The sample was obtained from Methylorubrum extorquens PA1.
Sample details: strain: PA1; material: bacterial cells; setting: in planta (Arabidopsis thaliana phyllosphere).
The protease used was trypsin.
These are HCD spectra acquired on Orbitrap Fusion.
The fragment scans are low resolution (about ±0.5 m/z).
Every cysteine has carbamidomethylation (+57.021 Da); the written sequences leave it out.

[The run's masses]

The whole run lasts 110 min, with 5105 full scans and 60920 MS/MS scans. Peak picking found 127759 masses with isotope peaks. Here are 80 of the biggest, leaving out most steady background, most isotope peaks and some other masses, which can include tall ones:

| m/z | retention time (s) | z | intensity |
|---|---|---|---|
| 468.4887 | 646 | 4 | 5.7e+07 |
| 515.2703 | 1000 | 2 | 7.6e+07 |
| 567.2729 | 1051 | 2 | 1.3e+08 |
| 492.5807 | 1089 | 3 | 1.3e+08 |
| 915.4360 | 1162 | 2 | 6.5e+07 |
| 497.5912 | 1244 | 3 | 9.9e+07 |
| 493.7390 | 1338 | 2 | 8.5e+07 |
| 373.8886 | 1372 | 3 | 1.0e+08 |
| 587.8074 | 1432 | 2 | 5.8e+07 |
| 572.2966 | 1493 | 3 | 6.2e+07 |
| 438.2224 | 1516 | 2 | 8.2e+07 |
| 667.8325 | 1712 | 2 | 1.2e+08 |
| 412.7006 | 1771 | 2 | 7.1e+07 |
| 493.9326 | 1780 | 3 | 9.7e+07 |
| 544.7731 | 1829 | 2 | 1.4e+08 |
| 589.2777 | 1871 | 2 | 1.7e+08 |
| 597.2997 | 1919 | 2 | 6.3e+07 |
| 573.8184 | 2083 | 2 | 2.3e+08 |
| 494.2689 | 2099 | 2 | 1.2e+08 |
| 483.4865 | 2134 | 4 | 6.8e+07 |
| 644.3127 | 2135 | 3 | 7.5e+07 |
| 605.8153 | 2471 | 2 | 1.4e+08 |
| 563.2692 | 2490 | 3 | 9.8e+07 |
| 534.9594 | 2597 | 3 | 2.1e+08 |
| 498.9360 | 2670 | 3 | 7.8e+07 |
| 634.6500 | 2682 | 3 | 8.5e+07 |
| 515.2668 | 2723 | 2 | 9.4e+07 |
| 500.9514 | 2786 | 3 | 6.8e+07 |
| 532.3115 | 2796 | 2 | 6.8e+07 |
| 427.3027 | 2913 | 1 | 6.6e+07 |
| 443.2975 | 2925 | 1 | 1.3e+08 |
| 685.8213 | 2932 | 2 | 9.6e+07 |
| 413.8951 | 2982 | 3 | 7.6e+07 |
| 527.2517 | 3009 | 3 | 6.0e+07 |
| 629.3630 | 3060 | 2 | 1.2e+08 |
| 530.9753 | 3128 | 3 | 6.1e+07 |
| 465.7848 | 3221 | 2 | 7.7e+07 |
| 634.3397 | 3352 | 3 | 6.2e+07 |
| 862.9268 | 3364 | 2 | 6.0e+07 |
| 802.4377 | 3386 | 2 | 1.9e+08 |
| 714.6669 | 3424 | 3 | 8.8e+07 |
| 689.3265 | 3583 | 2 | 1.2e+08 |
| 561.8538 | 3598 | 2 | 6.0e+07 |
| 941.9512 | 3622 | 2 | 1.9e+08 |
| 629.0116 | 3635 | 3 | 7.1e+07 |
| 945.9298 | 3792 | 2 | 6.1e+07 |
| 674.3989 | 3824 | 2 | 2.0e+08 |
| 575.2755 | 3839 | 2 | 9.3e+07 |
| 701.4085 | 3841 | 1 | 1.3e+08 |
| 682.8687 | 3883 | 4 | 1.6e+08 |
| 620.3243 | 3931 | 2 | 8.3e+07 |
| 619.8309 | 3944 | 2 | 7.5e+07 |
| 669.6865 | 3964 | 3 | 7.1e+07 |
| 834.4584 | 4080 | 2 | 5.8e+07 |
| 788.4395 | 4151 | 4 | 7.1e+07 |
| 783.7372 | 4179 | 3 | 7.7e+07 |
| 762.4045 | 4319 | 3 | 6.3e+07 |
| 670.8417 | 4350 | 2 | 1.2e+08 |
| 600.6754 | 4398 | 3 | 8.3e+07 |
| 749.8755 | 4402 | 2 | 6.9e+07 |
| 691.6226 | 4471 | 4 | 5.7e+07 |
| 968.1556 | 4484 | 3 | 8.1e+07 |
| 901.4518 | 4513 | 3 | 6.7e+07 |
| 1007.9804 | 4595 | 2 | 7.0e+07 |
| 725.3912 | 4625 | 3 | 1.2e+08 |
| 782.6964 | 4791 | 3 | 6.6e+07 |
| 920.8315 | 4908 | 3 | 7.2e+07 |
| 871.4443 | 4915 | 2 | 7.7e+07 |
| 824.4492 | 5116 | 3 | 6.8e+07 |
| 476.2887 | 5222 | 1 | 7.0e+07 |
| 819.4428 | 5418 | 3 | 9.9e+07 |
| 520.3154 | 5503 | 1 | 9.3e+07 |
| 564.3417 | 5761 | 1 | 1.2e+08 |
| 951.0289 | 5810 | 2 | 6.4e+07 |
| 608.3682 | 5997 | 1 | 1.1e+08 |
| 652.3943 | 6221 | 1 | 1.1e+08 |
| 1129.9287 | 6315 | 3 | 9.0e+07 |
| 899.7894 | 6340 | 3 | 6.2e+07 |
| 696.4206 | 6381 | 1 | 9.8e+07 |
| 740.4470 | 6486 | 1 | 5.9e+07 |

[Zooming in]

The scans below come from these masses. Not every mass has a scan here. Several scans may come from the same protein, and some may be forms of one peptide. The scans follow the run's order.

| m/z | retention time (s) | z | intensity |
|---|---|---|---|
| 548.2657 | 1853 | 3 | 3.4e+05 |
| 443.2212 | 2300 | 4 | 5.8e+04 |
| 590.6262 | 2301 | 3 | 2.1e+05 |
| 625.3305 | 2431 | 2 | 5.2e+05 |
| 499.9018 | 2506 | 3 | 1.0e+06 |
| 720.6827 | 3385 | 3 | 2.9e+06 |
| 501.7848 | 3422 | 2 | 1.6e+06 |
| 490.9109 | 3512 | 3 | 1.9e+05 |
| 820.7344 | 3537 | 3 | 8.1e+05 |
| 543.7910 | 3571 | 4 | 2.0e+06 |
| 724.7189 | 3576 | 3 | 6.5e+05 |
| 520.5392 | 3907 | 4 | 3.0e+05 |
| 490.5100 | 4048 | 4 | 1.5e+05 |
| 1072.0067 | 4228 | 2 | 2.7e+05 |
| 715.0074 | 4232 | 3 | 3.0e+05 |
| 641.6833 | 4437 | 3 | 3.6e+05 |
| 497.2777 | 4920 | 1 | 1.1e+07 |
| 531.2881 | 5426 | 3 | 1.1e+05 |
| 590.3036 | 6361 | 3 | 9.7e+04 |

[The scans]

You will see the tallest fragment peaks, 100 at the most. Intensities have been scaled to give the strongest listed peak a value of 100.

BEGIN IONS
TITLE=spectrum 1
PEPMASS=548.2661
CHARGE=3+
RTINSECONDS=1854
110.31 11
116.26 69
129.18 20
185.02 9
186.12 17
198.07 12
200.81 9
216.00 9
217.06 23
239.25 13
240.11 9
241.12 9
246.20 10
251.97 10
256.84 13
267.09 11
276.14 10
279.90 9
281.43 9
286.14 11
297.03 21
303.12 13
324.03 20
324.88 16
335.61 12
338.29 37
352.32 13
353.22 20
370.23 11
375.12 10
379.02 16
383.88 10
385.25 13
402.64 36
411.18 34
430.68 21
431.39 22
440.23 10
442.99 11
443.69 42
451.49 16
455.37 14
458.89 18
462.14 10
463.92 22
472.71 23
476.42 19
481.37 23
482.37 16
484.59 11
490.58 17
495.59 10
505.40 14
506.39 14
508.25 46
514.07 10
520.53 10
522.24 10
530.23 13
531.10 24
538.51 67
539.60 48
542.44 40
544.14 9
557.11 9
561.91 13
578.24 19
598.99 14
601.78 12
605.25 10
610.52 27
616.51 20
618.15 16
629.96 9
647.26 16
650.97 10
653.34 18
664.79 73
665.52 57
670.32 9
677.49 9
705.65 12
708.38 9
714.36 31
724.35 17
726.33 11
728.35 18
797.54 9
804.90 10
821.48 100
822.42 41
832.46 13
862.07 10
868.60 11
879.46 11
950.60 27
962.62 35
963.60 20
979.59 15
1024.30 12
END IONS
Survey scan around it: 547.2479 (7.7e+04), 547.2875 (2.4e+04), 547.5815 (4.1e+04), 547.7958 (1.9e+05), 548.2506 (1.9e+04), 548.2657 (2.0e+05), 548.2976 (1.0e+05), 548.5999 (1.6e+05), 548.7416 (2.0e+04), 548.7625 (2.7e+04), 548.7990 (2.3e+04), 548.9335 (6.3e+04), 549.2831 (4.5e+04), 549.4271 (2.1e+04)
Sequences that fit:
#1 QSVPSGHEPADYVTR 0.99
Annotated peaks: immonium H (110.31) | y2 (276.14) | b7-18(2+) (338.29) | y3 (375.12) | y7(2+) (411.18) | y12(3+) (443.69) | b5-18 (481.37) | y4 (538.51) | parent-18(3+) (542.44) | y11(2+) (616.51) | y5 (653.34) | y12(2+) (664.79) | y13(2+) (714.36) | y6 (724.35) | y7 (821.48) | y8 (950.60)

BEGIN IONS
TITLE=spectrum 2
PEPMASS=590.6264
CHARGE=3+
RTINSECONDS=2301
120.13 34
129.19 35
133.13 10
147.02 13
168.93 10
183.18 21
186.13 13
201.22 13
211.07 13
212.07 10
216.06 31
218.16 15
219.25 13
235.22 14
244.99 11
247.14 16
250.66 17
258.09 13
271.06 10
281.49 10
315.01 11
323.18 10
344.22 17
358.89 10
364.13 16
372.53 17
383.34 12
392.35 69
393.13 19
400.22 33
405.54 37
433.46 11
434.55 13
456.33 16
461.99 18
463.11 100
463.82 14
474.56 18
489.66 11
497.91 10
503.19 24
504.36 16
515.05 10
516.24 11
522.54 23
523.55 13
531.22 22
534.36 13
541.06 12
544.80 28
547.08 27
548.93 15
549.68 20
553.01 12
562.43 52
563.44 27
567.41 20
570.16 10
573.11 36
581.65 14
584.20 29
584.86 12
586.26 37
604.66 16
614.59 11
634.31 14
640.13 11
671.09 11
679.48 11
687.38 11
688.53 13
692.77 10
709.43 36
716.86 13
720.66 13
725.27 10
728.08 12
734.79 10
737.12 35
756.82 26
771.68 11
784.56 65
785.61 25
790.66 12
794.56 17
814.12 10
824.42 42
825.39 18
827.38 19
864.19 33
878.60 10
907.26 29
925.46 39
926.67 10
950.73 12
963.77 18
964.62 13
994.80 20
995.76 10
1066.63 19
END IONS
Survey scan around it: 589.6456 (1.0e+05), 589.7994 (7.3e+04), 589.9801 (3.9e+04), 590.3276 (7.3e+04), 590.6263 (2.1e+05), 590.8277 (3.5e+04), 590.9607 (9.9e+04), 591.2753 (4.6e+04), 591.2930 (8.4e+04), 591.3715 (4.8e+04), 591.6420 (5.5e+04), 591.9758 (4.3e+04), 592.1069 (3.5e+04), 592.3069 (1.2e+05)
Sequences that fit:
#1 EKKPNTFTDFVACGR 0.99
Annotated peaks: immonium F (120.13) | b2 (258.09) | y3 (392.35) | y4 or y8(2+) (463.11) | y5 (562.43) | parent-18(3+) (584.86) | y6 (709.43) | y7 (824.42) | y7 M+1 (825.39) | y8 (925.46)

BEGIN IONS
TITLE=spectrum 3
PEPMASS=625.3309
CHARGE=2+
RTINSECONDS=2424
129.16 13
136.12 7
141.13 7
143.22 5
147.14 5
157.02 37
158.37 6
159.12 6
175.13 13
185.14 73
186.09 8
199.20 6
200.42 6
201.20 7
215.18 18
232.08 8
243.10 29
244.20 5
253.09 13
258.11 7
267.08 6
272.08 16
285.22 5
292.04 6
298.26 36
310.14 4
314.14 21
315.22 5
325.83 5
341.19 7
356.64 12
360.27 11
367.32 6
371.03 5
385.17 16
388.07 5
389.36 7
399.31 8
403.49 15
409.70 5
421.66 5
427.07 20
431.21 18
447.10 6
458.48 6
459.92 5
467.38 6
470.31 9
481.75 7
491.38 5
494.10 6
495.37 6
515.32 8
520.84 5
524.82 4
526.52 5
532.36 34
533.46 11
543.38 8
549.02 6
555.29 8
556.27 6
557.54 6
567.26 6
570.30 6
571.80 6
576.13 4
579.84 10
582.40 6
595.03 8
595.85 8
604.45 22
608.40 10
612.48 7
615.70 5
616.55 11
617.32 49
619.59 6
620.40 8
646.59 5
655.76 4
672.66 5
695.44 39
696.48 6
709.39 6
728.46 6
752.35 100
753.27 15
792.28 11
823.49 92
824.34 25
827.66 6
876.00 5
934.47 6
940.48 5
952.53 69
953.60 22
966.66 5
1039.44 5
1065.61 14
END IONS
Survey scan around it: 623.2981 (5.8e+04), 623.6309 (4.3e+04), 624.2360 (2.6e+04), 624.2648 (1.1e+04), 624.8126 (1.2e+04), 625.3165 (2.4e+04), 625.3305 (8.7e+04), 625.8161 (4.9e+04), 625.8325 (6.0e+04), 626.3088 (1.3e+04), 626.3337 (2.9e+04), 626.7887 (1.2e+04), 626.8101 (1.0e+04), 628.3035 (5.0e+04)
Sequences that fit:
#1 ALIEAGYTAQGR 0.99
Annotated peaks: immonium Y (136.12) | a2 or y1-18 (157.02) | y1 (175.13) | b2 (185.14) | y2-17 (215.18) | y2 (232.08) | b3 (298.26) | y3 (360.27) | a4 (399.31) | y8-18(2+) (403.49) | y4 (431.21) | a5 (470.31) | y5-17 (515.32) | y5 (532.36) | b6 (555.29) | parent-18(2+) (616.55) | y6 (695.44) | y6 M+1 (696.48) | y7 (752.35) | y7 M+1 (753.27) | y8 (823.49) | y8 M+1 (824.34) | y9-18 (934.47) | y9 (952.53) | y9 M+1 (953.60) | y10 (1065.61)

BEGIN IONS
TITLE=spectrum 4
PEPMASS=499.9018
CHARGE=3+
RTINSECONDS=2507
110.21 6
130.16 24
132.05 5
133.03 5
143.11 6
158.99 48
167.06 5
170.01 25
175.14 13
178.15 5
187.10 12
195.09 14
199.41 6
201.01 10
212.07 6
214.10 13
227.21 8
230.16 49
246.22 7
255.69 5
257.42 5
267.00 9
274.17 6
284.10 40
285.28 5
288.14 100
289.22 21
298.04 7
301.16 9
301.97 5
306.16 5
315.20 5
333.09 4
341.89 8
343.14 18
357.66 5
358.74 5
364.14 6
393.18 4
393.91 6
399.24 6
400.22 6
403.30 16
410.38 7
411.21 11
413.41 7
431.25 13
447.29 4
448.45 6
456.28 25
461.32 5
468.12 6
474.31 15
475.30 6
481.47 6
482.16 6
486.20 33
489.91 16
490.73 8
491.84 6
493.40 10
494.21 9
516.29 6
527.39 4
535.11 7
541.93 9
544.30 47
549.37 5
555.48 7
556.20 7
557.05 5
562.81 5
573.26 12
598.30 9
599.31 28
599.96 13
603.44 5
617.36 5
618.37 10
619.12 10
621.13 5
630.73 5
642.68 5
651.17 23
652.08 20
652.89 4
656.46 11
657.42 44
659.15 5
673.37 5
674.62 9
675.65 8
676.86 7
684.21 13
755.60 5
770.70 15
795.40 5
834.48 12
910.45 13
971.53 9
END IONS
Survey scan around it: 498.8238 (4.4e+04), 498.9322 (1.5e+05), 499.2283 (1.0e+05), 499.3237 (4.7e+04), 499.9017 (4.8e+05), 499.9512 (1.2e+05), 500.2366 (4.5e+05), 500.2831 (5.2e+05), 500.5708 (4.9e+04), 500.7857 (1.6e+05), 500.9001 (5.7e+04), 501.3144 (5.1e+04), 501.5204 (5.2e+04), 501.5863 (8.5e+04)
Sequences that fit:
#1 WNPEHCGTIDIR 0.99
Annotated peaks: immonium H (110.21) | immonium W (158.99) | y1 (175.14) | b2-17 (284.10) | y2 (288.14) | b2 (301.16) | y3 (403.30) | y8(2+) (486.20) | y4 (516.29) | y9-18(2+) (541.93) | y10(2+) or y5-18 (599.31) | y5 (617.36) | y11(2+) (656.46) | y7 (834.48) | y8 (971.53)

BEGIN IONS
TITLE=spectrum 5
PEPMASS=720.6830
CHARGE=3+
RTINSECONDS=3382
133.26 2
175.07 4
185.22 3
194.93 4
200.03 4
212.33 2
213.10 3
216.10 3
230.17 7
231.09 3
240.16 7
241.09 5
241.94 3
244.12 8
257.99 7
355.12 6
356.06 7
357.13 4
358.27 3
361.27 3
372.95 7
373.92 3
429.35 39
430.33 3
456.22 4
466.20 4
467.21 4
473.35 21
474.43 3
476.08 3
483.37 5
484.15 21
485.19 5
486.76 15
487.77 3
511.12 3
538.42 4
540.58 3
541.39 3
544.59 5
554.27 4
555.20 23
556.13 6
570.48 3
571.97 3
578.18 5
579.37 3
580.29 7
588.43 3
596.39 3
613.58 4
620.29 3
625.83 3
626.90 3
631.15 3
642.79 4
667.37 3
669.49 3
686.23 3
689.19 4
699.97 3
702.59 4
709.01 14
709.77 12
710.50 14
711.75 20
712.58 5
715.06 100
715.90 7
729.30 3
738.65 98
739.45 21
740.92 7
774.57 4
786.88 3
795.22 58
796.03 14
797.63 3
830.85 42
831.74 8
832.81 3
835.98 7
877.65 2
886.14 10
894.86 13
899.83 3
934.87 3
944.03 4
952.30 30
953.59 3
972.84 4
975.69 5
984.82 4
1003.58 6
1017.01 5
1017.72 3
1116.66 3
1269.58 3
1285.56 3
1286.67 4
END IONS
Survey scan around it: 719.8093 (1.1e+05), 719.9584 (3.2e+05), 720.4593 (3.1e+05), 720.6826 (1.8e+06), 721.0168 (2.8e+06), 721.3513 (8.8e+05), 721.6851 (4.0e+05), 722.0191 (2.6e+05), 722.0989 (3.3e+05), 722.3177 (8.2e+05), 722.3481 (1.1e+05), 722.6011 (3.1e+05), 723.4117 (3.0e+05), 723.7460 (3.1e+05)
Sequences that fit:
#1 QEDQALGPYADDLRDQGIR 0.99
Annotated peaks: y1 (175.07) | a2 (230.17) | b2 (257.99) | y7(2+) (429.35) | y4 (473.35) | y4 M+1 (474.43) | b4-17 (484.15) | b4-17 M+1 (485.19) | y8(2+) or y13-18(3+) (486.76) | b5-17 (555.20) | b5-17 M+1 (556.13) | y5 (588.43) | b13(2+) (709.01) | parent-18(3+) (715.06) | y13(2+) (738.65) | y14(2+) (795.22) | y15(2+) (830.85) | y16(2+) (894.86) | y17(2+) (952.30)

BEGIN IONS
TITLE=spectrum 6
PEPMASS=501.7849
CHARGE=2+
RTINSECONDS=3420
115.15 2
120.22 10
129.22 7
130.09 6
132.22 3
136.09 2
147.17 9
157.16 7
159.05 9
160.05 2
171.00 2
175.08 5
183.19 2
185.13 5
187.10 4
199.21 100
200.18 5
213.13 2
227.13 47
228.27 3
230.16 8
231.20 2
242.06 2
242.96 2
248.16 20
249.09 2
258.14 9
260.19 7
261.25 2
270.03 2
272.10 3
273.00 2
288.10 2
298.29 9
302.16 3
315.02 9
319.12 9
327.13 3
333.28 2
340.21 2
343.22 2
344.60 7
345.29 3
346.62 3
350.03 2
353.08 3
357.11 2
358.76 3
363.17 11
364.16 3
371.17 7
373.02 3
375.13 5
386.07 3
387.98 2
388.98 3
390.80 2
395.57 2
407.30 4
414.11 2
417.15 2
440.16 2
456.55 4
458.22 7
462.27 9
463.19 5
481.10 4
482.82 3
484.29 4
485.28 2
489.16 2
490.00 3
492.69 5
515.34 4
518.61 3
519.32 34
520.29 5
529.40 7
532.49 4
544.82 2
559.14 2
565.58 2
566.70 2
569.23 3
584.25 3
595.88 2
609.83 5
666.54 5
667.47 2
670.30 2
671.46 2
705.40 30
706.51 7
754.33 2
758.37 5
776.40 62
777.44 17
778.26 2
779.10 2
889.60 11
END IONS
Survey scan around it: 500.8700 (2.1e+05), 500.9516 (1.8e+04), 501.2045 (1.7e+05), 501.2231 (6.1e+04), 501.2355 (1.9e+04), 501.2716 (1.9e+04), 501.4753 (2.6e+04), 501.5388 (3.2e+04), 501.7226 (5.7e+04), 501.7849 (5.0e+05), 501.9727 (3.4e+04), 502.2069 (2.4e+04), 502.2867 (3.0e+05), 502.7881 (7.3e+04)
Sequences that fit:
#1 LLAWGVDTK 0.99
Annotated peaks: y1 (147.17) | immonium W (159.05) | a2 (199.21) | b2 (227.13) | y2-18 (230.16) | y2 (248.16) | b3 (298.29) | y3 (363.17) | y3 M+1 (364.16) | y4 (462.27) | b4 (484.29) | y5 (519.32) | y5 M+1 (520.29) | y6 (705.40) | y6 M+1 (706.51) | y7-18 (758.37) | y7 (776.40) | y7 M+1 (777.44) | y8 (889.60)

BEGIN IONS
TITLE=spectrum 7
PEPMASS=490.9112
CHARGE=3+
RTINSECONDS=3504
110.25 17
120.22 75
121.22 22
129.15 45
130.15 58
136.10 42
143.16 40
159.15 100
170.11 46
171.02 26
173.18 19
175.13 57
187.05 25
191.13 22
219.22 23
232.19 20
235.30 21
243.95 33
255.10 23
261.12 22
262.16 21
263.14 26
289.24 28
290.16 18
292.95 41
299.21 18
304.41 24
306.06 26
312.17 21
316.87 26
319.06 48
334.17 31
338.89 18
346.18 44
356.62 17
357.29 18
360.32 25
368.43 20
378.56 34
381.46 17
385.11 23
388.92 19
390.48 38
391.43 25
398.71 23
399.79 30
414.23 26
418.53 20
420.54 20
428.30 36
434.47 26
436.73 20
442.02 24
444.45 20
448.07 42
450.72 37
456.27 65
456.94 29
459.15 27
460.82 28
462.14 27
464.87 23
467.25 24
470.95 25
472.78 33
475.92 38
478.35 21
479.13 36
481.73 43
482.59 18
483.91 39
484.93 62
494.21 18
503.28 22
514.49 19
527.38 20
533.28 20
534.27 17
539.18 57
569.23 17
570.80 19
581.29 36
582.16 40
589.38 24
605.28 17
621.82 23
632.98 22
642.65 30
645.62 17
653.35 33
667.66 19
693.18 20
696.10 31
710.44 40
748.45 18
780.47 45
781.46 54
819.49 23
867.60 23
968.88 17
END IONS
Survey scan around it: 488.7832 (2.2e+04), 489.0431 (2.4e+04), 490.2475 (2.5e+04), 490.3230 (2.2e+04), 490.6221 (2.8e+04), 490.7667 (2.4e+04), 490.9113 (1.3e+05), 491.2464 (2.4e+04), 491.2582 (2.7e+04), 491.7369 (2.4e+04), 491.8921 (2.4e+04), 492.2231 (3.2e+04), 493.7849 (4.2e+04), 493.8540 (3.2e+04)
Sequences that fit:
#1 WFGIWAGGHFHR 0.50
#2 WFGLWAGGHFHR 0.50
Annotated peaks (best match): immonium H (110.25) | immonium F (120.22) | immonium W (159.15) | y1 (175.13) | y2 (312.17) | b2 (334.17) | b6(2+) (381.46) | y3 (459.15) | y5 (653.35) | y6 (710.44) | y7 (781.46)

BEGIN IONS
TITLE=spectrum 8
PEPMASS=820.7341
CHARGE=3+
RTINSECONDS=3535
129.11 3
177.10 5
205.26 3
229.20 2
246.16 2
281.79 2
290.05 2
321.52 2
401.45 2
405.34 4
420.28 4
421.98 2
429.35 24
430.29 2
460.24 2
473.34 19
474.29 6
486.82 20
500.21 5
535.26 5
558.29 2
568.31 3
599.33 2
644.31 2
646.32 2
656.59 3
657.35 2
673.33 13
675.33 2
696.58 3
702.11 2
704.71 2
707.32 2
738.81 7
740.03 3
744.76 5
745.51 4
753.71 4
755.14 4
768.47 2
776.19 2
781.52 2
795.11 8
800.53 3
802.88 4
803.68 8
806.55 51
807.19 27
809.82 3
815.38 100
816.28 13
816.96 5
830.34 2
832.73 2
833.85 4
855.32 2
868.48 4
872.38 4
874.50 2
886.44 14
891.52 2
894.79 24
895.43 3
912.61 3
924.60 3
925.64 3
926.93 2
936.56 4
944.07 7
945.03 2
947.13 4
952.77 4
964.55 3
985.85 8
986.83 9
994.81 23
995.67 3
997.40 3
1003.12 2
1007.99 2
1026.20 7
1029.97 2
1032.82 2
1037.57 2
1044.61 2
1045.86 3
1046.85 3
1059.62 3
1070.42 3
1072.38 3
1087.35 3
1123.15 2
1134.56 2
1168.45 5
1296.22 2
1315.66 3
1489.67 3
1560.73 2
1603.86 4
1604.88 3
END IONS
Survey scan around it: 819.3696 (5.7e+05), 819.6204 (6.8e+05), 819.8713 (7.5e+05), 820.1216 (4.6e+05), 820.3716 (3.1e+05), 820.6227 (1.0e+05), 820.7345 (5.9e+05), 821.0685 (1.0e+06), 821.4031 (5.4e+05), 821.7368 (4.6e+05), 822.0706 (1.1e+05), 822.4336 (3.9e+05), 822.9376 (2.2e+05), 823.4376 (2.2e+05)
Sequences that fit: no reliable match

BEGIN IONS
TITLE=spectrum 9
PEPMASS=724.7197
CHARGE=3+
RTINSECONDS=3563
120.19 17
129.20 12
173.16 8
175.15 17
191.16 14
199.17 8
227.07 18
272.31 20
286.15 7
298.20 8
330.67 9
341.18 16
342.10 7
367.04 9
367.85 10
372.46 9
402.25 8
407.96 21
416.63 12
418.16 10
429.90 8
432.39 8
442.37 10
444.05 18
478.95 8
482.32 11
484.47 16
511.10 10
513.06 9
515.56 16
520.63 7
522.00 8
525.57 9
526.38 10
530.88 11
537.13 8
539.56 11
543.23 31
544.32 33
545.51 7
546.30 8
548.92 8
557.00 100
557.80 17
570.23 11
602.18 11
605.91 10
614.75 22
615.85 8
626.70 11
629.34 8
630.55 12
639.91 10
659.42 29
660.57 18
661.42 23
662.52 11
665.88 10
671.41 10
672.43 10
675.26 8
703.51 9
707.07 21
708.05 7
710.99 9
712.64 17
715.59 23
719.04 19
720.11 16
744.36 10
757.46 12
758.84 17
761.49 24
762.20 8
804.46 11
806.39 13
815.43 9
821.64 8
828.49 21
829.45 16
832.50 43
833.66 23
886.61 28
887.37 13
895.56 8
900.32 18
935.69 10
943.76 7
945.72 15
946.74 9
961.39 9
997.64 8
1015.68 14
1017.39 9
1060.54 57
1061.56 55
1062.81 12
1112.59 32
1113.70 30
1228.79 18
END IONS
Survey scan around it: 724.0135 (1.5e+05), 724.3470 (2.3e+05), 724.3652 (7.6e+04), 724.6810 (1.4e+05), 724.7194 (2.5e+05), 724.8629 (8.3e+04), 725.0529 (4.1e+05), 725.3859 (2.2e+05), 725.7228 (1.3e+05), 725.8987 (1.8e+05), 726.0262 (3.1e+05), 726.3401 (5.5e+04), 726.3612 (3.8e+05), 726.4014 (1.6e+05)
Sequences that fit:
#1 GRAFVETALDPENLDAAVKR 0.99
Annotated peaks: immonium F (120.19) | y1 (175.15) | y2-17 (286.15) | y3 (402.25) | b4 (432.39) | y8(2+) (444.05) | b10-18(2+) (522.00) | y5-18 (526.38) | b10(2+) (530.88) | y5 (544.32) | y5 M+1 (545.51) | y10(2+) (557.00) | y11(2+) (614.75) | y6 (659.42) | parent-18(3+) (719.04) | b7 (761.49) | y15(2+) (821.64) | b8 (832.50) | b8 M+1 (833.66) | y8 (886.61) | b18(2+) or y17-18(2+) (935.69) | b9 (945.72) | b9 M+1 (946.74) | y9-18 (997.64) | y9 (1015.68) | b10 (1060.54) | y10 (1112.59)

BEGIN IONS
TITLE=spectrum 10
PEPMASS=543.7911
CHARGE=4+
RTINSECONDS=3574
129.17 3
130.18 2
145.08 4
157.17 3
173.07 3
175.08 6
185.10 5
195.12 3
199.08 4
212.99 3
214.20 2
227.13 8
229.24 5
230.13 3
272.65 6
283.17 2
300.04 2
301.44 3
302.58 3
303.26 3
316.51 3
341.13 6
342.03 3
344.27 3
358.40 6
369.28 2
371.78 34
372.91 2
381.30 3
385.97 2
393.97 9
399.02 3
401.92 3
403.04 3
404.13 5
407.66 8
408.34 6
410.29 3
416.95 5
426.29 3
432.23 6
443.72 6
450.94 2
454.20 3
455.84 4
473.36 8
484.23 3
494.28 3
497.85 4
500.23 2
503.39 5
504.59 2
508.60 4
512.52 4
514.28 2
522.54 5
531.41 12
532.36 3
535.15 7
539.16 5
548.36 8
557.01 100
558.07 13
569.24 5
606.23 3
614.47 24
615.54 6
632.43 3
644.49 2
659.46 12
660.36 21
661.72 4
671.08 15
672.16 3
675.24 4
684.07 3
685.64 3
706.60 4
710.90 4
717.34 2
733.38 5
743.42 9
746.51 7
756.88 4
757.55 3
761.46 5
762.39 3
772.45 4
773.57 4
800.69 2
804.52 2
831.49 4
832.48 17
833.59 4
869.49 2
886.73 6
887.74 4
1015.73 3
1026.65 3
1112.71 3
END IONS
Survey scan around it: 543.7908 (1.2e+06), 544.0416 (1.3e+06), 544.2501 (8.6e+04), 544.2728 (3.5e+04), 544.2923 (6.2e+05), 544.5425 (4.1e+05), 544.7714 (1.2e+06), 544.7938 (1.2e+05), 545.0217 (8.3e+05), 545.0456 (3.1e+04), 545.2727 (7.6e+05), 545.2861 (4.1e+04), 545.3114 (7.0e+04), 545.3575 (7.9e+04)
The same neutral mass as scan 9, at another charge and at about the same time. Shared peaks include scan 9's b4, b7, b8, y1, y6, y10, y10(2+) and y11(2+).
Sequences that fit:
#1 GRAFVETALDPENLDAAVKR 0.99
Annotated peaks: y1-18 (157.17) | y1 (175.08) | y2 (303.26) | y10(3+) (371.78) | b4 (432.23) | y4 (473.36) | b5-17 (514.28) | b5 (531.41) | b5 M+1 (532.36) | y10(2+) (557.01) | y11(2+) (614.47) | y6 (659.46) | b6 (660.36) | y12(2+) (671.08) | b7-18 (743.42) | b7 (761.46) | b7 M+1 (762.39) | y7 (772.45) | b8 (832.48) | b8 M+1 (833.59) | y10 (1112.71)

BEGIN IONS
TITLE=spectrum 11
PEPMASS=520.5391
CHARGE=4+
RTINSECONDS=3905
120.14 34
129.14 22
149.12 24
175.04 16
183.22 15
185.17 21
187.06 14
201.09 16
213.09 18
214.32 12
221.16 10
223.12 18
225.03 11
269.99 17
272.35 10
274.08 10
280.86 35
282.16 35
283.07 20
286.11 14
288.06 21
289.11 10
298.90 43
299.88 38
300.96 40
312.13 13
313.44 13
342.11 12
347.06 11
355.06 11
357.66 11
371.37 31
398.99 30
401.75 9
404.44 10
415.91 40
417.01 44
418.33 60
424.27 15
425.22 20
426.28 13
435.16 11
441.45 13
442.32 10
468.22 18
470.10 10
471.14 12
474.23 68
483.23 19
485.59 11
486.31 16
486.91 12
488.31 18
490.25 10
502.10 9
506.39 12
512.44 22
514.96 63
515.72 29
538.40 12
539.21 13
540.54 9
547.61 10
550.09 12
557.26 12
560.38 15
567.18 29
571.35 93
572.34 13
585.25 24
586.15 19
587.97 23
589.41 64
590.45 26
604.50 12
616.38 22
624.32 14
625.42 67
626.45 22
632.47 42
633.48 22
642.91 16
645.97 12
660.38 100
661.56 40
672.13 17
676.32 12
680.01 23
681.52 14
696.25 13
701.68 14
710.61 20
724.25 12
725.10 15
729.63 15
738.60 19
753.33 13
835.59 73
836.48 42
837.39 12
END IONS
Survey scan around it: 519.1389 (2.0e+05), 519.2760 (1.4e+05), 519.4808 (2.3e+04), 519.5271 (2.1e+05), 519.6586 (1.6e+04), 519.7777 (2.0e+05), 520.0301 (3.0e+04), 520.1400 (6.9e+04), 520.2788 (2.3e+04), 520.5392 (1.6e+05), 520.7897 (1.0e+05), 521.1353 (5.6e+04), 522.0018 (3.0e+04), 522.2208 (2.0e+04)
Sequences that fit:
#1 RLFATAPDGESVPISLLHR 0.99
Annotated peaks: immonium F (120.14) | a1 (129.14) | y2 (312.13) | y7(2+) (418.33) | y3 (425.22) | y13(3+) (474.23) | b4 (488.31) | y4 (538.40) | b5-18 (571.35) | b5 (589.41) | b5 M+1 (590.45) | y11(2+) (604.50) | y5 (625.42) | y5 M+1 (626.45) | b6 (660.38) | b6 M+1 (661.56) | y13(2+) (710.61) | y7 (835.59) | y7 M+1 (836.48)

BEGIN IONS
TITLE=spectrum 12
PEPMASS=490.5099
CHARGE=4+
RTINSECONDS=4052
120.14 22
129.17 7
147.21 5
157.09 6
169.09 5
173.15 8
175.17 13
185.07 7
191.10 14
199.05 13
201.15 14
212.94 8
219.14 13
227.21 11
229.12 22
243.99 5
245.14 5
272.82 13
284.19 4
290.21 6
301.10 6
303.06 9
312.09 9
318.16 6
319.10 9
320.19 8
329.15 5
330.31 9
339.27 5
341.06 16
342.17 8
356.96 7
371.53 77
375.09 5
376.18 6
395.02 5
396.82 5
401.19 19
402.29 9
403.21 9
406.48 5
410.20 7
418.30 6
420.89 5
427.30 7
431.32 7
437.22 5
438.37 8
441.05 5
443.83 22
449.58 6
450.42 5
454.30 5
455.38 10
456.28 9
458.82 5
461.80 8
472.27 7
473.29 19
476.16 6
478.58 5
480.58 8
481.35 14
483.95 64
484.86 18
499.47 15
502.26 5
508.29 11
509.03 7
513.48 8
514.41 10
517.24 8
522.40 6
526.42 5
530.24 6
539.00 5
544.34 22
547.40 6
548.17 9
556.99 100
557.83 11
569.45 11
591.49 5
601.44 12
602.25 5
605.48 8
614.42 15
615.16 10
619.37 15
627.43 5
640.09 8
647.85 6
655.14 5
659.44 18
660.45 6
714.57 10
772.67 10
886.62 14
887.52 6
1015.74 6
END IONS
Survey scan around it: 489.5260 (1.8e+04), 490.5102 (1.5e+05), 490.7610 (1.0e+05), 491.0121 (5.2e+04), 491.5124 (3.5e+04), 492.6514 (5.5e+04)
Relative to scan 10, this peptide measures about 213.12 Da lighter. The peaks in common include scan 10's y1, y6, y10(2+), y10(3+) and y11(2+). Moved by the same mass: scan 10's b4 to 219.14 (b2 here), b5 to 318.16 (b3 here), b8 to 619.37 (b6 here).
Sequences that fit:
#1 AFVETALDPENLDAAVKR 0.99
Annotated peaks: immonium F (120.14) | y1 (175.17) | a2 (191.10) | b2-18 (201.15) | b2 (219.14) | y5(2+) (272.82) | a3 (290.21) | b3 (318.16) | y6(2+) (330.31) | y10(3+) (371.53) | y3 (402.29) | y8(2+) (443.83) | y4-18 (455.38) | y9(2+) (508.29) | y5-18 (526.42) | y5 (544.34) | y10(2+) (556.99) | b6-18 (601.44) | b6-18 M+1 (602.25) | y11(2+) (614.42) | b6 (619.37) | y6 (659.44) | y6 M+1 (660.45) | y8 (886.62) | y8 M+1 (887.52) | y9 (1015.74)

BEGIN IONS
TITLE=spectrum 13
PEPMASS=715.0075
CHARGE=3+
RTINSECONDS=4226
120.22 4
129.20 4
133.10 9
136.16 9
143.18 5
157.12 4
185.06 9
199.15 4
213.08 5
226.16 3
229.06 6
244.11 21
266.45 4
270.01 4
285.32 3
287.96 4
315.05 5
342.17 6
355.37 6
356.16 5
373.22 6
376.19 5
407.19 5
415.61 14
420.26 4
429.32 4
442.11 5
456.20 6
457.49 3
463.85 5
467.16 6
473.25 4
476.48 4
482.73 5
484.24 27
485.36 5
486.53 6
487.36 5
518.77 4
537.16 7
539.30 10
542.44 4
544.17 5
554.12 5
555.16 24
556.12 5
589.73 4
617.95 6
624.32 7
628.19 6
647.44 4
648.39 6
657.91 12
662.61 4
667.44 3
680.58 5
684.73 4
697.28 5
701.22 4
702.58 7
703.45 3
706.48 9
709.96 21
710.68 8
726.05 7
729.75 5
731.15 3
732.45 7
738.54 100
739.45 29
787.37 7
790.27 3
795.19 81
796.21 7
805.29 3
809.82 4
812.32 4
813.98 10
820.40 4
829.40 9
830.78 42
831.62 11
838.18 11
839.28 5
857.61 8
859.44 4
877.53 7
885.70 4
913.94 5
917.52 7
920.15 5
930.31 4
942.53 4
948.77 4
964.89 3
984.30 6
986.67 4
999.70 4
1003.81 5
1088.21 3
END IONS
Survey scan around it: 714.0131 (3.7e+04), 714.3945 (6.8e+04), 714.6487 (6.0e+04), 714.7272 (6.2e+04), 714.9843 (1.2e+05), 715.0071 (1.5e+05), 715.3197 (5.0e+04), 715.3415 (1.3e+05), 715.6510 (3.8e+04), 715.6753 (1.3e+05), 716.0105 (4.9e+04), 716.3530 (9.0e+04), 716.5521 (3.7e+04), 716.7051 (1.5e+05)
Relative to scan 5, this peptide measures about 17.03 Da lighter. Shared peaks include scan 5's y4, y13(2+), y14(2+) and y15(2+).
Sequences that fit:
#1 [Gln->pyro-Glu]-QEDQALGPYADDLRDQGIR 0.99
Annotated peaks: immonium Y (136.16) | y4 (473.25) | b4 (484.24) | b4 M+1 (485.36) | b5 (555.16) | b5 M+1 (556.12) | y12(2+) (709.96) | y13(2+) (738.54) | y14(2+) (795.19) | y15(2+) (830.78) | y7 (857.61)

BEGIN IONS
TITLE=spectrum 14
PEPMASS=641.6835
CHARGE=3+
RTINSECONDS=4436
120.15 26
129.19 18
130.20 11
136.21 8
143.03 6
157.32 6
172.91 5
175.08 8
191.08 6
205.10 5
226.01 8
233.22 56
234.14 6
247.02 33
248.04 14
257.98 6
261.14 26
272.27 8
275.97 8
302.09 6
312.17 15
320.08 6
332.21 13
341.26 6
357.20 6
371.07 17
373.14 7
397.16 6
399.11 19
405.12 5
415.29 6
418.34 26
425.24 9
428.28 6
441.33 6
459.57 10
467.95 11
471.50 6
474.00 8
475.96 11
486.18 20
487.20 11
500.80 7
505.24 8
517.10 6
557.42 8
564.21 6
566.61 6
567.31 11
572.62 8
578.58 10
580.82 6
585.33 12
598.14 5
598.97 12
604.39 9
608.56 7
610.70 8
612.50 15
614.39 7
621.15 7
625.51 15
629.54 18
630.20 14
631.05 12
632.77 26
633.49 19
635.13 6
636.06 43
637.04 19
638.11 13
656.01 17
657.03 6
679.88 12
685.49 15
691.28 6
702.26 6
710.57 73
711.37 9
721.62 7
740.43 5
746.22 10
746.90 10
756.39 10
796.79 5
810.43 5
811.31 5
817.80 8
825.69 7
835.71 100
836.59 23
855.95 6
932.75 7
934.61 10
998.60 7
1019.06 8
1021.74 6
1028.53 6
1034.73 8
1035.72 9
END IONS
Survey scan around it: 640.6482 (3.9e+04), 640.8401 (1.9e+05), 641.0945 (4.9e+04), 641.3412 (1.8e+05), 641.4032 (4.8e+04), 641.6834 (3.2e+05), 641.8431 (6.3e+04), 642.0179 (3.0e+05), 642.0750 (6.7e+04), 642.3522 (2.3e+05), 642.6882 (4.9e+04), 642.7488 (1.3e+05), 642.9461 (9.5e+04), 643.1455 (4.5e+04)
Relative to scan 11, this peptide measures about 156.10 Da lighter. Shared peaks include scan 11's y2, y3, y5, y7, y7(2+), y11(2+) and y13(2+). Shifted by that mass: that scan's b4 to 332.21 (b3 here).
Sequences that fit:
#1 LFATAPDGESVPISLLHR 0.99
Annotated peaks: immonium F (120.15) | y1 (175.08) | a2 (233.22) | b2 (261.14) | y2 (312.17) | b3 (332.21) | b4-18 (415.29) | y7(2+) (418.34) | y3 (425.24) | y8(2+) or y13-18(3+) (467.95) | b5-18 or b10-18(2+) (486.18) | y11(2+) (604.39) | y5 (625.51) | parent-18(3+) (636.06) | y13(2+) (710.57) | y14(2+) (746.22) | y7 (835.71) | y7 M+1 (836.59) | y8 (934.61) | y9 (1021.74)

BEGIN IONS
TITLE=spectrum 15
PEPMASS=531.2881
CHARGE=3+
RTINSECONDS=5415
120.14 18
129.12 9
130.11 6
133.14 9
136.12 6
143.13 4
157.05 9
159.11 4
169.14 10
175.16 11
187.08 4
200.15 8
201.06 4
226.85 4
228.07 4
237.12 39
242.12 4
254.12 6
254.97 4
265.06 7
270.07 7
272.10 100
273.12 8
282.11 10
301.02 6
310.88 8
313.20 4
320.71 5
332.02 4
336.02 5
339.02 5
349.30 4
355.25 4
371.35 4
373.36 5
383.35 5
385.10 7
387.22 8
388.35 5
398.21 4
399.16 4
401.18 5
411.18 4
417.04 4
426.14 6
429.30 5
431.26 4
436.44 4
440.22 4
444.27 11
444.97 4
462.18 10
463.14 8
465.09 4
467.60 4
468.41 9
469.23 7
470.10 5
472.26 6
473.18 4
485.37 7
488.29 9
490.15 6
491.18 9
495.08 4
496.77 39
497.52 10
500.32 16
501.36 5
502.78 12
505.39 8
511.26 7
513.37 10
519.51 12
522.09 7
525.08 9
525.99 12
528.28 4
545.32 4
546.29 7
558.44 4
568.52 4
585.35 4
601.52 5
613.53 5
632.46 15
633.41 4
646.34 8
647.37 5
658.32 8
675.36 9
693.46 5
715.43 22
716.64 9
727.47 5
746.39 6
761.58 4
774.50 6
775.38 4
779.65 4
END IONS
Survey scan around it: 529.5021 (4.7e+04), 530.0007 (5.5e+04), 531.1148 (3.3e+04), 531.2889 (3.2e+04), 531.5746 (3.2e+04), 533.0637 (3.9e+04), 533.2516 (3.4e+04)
Sequences that fit:
#1 TYPAIFALGGLTDPR 0.99
Annotated peaks: immonium F (120.14) | immonium Y (136.12) | y1-18 (157.05) | y1 (175.16) | a2 (237.12) | b2 (265.06) | y2 (272.10) | y3 (387.22) | y4 (488.29) | b5 (546.29) | y6 (658.32) | b6-18 (675.36) | b6 (693.46) | y7 (715.43)

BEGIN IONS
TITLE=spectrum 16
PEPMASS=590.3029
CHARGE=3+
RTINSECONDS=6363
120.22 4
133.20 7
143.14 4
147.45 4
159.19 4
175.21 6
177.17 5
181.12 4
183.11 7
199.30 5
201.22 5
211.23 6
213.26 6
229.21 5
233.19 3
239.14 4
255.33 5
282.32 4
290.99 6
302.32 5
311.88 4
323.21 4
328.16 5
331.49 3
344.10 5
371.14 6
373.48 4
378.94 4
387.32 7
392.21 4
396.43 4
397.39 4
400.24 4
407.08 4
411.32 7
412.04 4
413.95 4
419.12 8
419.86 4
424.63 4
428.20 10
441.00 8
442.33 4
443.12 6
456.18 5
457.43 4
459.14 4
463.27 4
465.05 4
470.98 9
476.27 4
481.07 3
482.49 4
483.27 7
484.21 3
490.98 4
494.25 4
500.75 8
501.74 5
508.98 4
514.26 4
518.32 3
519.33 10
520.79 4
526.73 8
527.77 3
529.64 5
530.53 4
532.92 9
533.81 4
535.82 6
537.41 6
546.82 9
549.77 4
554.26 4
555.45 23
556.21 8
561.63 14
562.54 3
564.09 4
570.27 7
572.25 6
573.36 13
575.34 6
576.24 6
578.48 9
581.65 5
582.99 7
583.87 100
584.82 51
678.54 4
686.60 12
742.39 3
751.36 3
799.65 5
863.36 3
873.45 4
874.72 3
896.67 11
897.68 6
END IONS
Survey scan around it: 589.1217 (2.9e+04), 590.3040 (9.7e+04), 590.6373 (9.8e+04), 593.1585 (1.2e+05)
Sequences that fit:
#1 EVDADPDMPLLWVIR 0.99
Annotated peaks: immonium W (159.19) | y1 (175.21) | b2 (229.21) | b8-18(2+) (428.20) | y4-18 (555.45) | y4 (573.36) | y5 (686.60) | b7 (742.39) | y6 (799.65) | b8 (873.45) | y7 (896.67) | y7 M+1 (897.68)

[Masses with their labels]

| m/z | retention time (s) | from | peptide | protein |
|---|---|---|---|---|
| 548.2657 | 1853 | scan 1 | QSVPSGHEPADYVTR | Oligopeptidase B (B7L0C3) |
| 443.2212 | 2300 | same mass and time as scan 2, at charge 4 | EKKPNTFTDFVACGR | Oligopeptidase B (B7L0C3) |
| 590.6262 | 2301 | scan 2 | EKKPNTFTDFVACGR | Oligopeptidase B (B7L0C3) |
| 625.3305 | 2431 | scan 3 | ALIEAGYTAQGR | Oligopeptidase B (B7L0C3) |
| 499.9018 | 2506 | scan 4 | WNPEHCGTIDIR | DUF1285 domain-containing protein (A0A1S1P3Y9) |
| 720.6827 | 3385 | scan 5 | QEDQALGPYADDLRDQGIR | DUF883 family protein (A0AAX3WJ93) |
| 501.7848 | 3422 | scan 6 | LLAWGVDTK | Oligopeptidase B (B7L0C3) |
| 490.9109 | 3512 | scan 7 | WFGIWAGGHFHR (I or L uncertain) | DUF1285 domain-containing protein (A0A1S1P3Y9) |
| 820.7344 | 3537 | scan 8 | not assigned | - |
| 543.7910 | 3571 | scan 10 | GRAFVETALDPENLDAAVKR | DUF883 family protein (A0AAX3WJ93) |
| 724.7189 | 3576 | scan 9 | GRAFVETALDPENLDAAVKR | DUF883 family protein (A0AAX3WJ93) |
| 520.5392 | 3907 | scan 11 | RLFATAPDGESVPISLLHR | Oligopeptidase B (B7L0C3) |
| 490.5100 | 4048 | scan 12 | AFVETALDPENLDAAVKR | DUF883 family protein (A0AAX3WJ93) |
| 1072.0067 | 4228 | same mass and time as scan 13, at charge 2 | [Gln->pyro-Glu]-QEDQALGPYADDLRDQGIR | DUF883 family protein (A0AAX3WJ93) |
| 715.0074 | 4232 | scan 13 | [Gln->pyro-Glu]-QEDQALGPYADDLRDQGIR | DUF883 family protein (A0AAX3WJ93) |
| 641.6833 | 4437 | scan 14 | LFATAPDGESVPISLLHR | Oligopeptidase B (B7L0C3) |
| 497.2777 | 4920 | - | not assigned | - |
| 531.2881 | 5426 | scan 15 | TYPAIFALGGLTDPR | Oligopeptidase B (B7L0C3) |
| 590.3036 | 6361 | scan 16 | EVDADPDMPLLWVIR | (2Fe-2S)-binding protein (A0AAX3WJJ8) |

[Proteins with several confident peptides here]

- Scans 1, 2, 3, 6, 11, 14 and 15: 7 peptides of Oligopeptidase B (Mchl_0465, B7L0C3, Methylorubrum extorquens). These scans cover residues 169-177, 434-467, 530-556 and 637-651 of its 715 residues.
- Scans 4 and 7: 2 peptides of DUF1285 domain-containing protein (BK022_25085, A0A1S1P3Y9, Methylorubrum extorquens). These scans cover residues 32-43 and 175-186 of its 193 residues.
- Scans 5, 9, 10, 12 and 13: 3 peptides of DUF883 family protein (KEC54_08950, A0AAX3WJ93, Methylorubrum extorquens). These scans cover residues 187-205 and 214-233 of its 282 residues.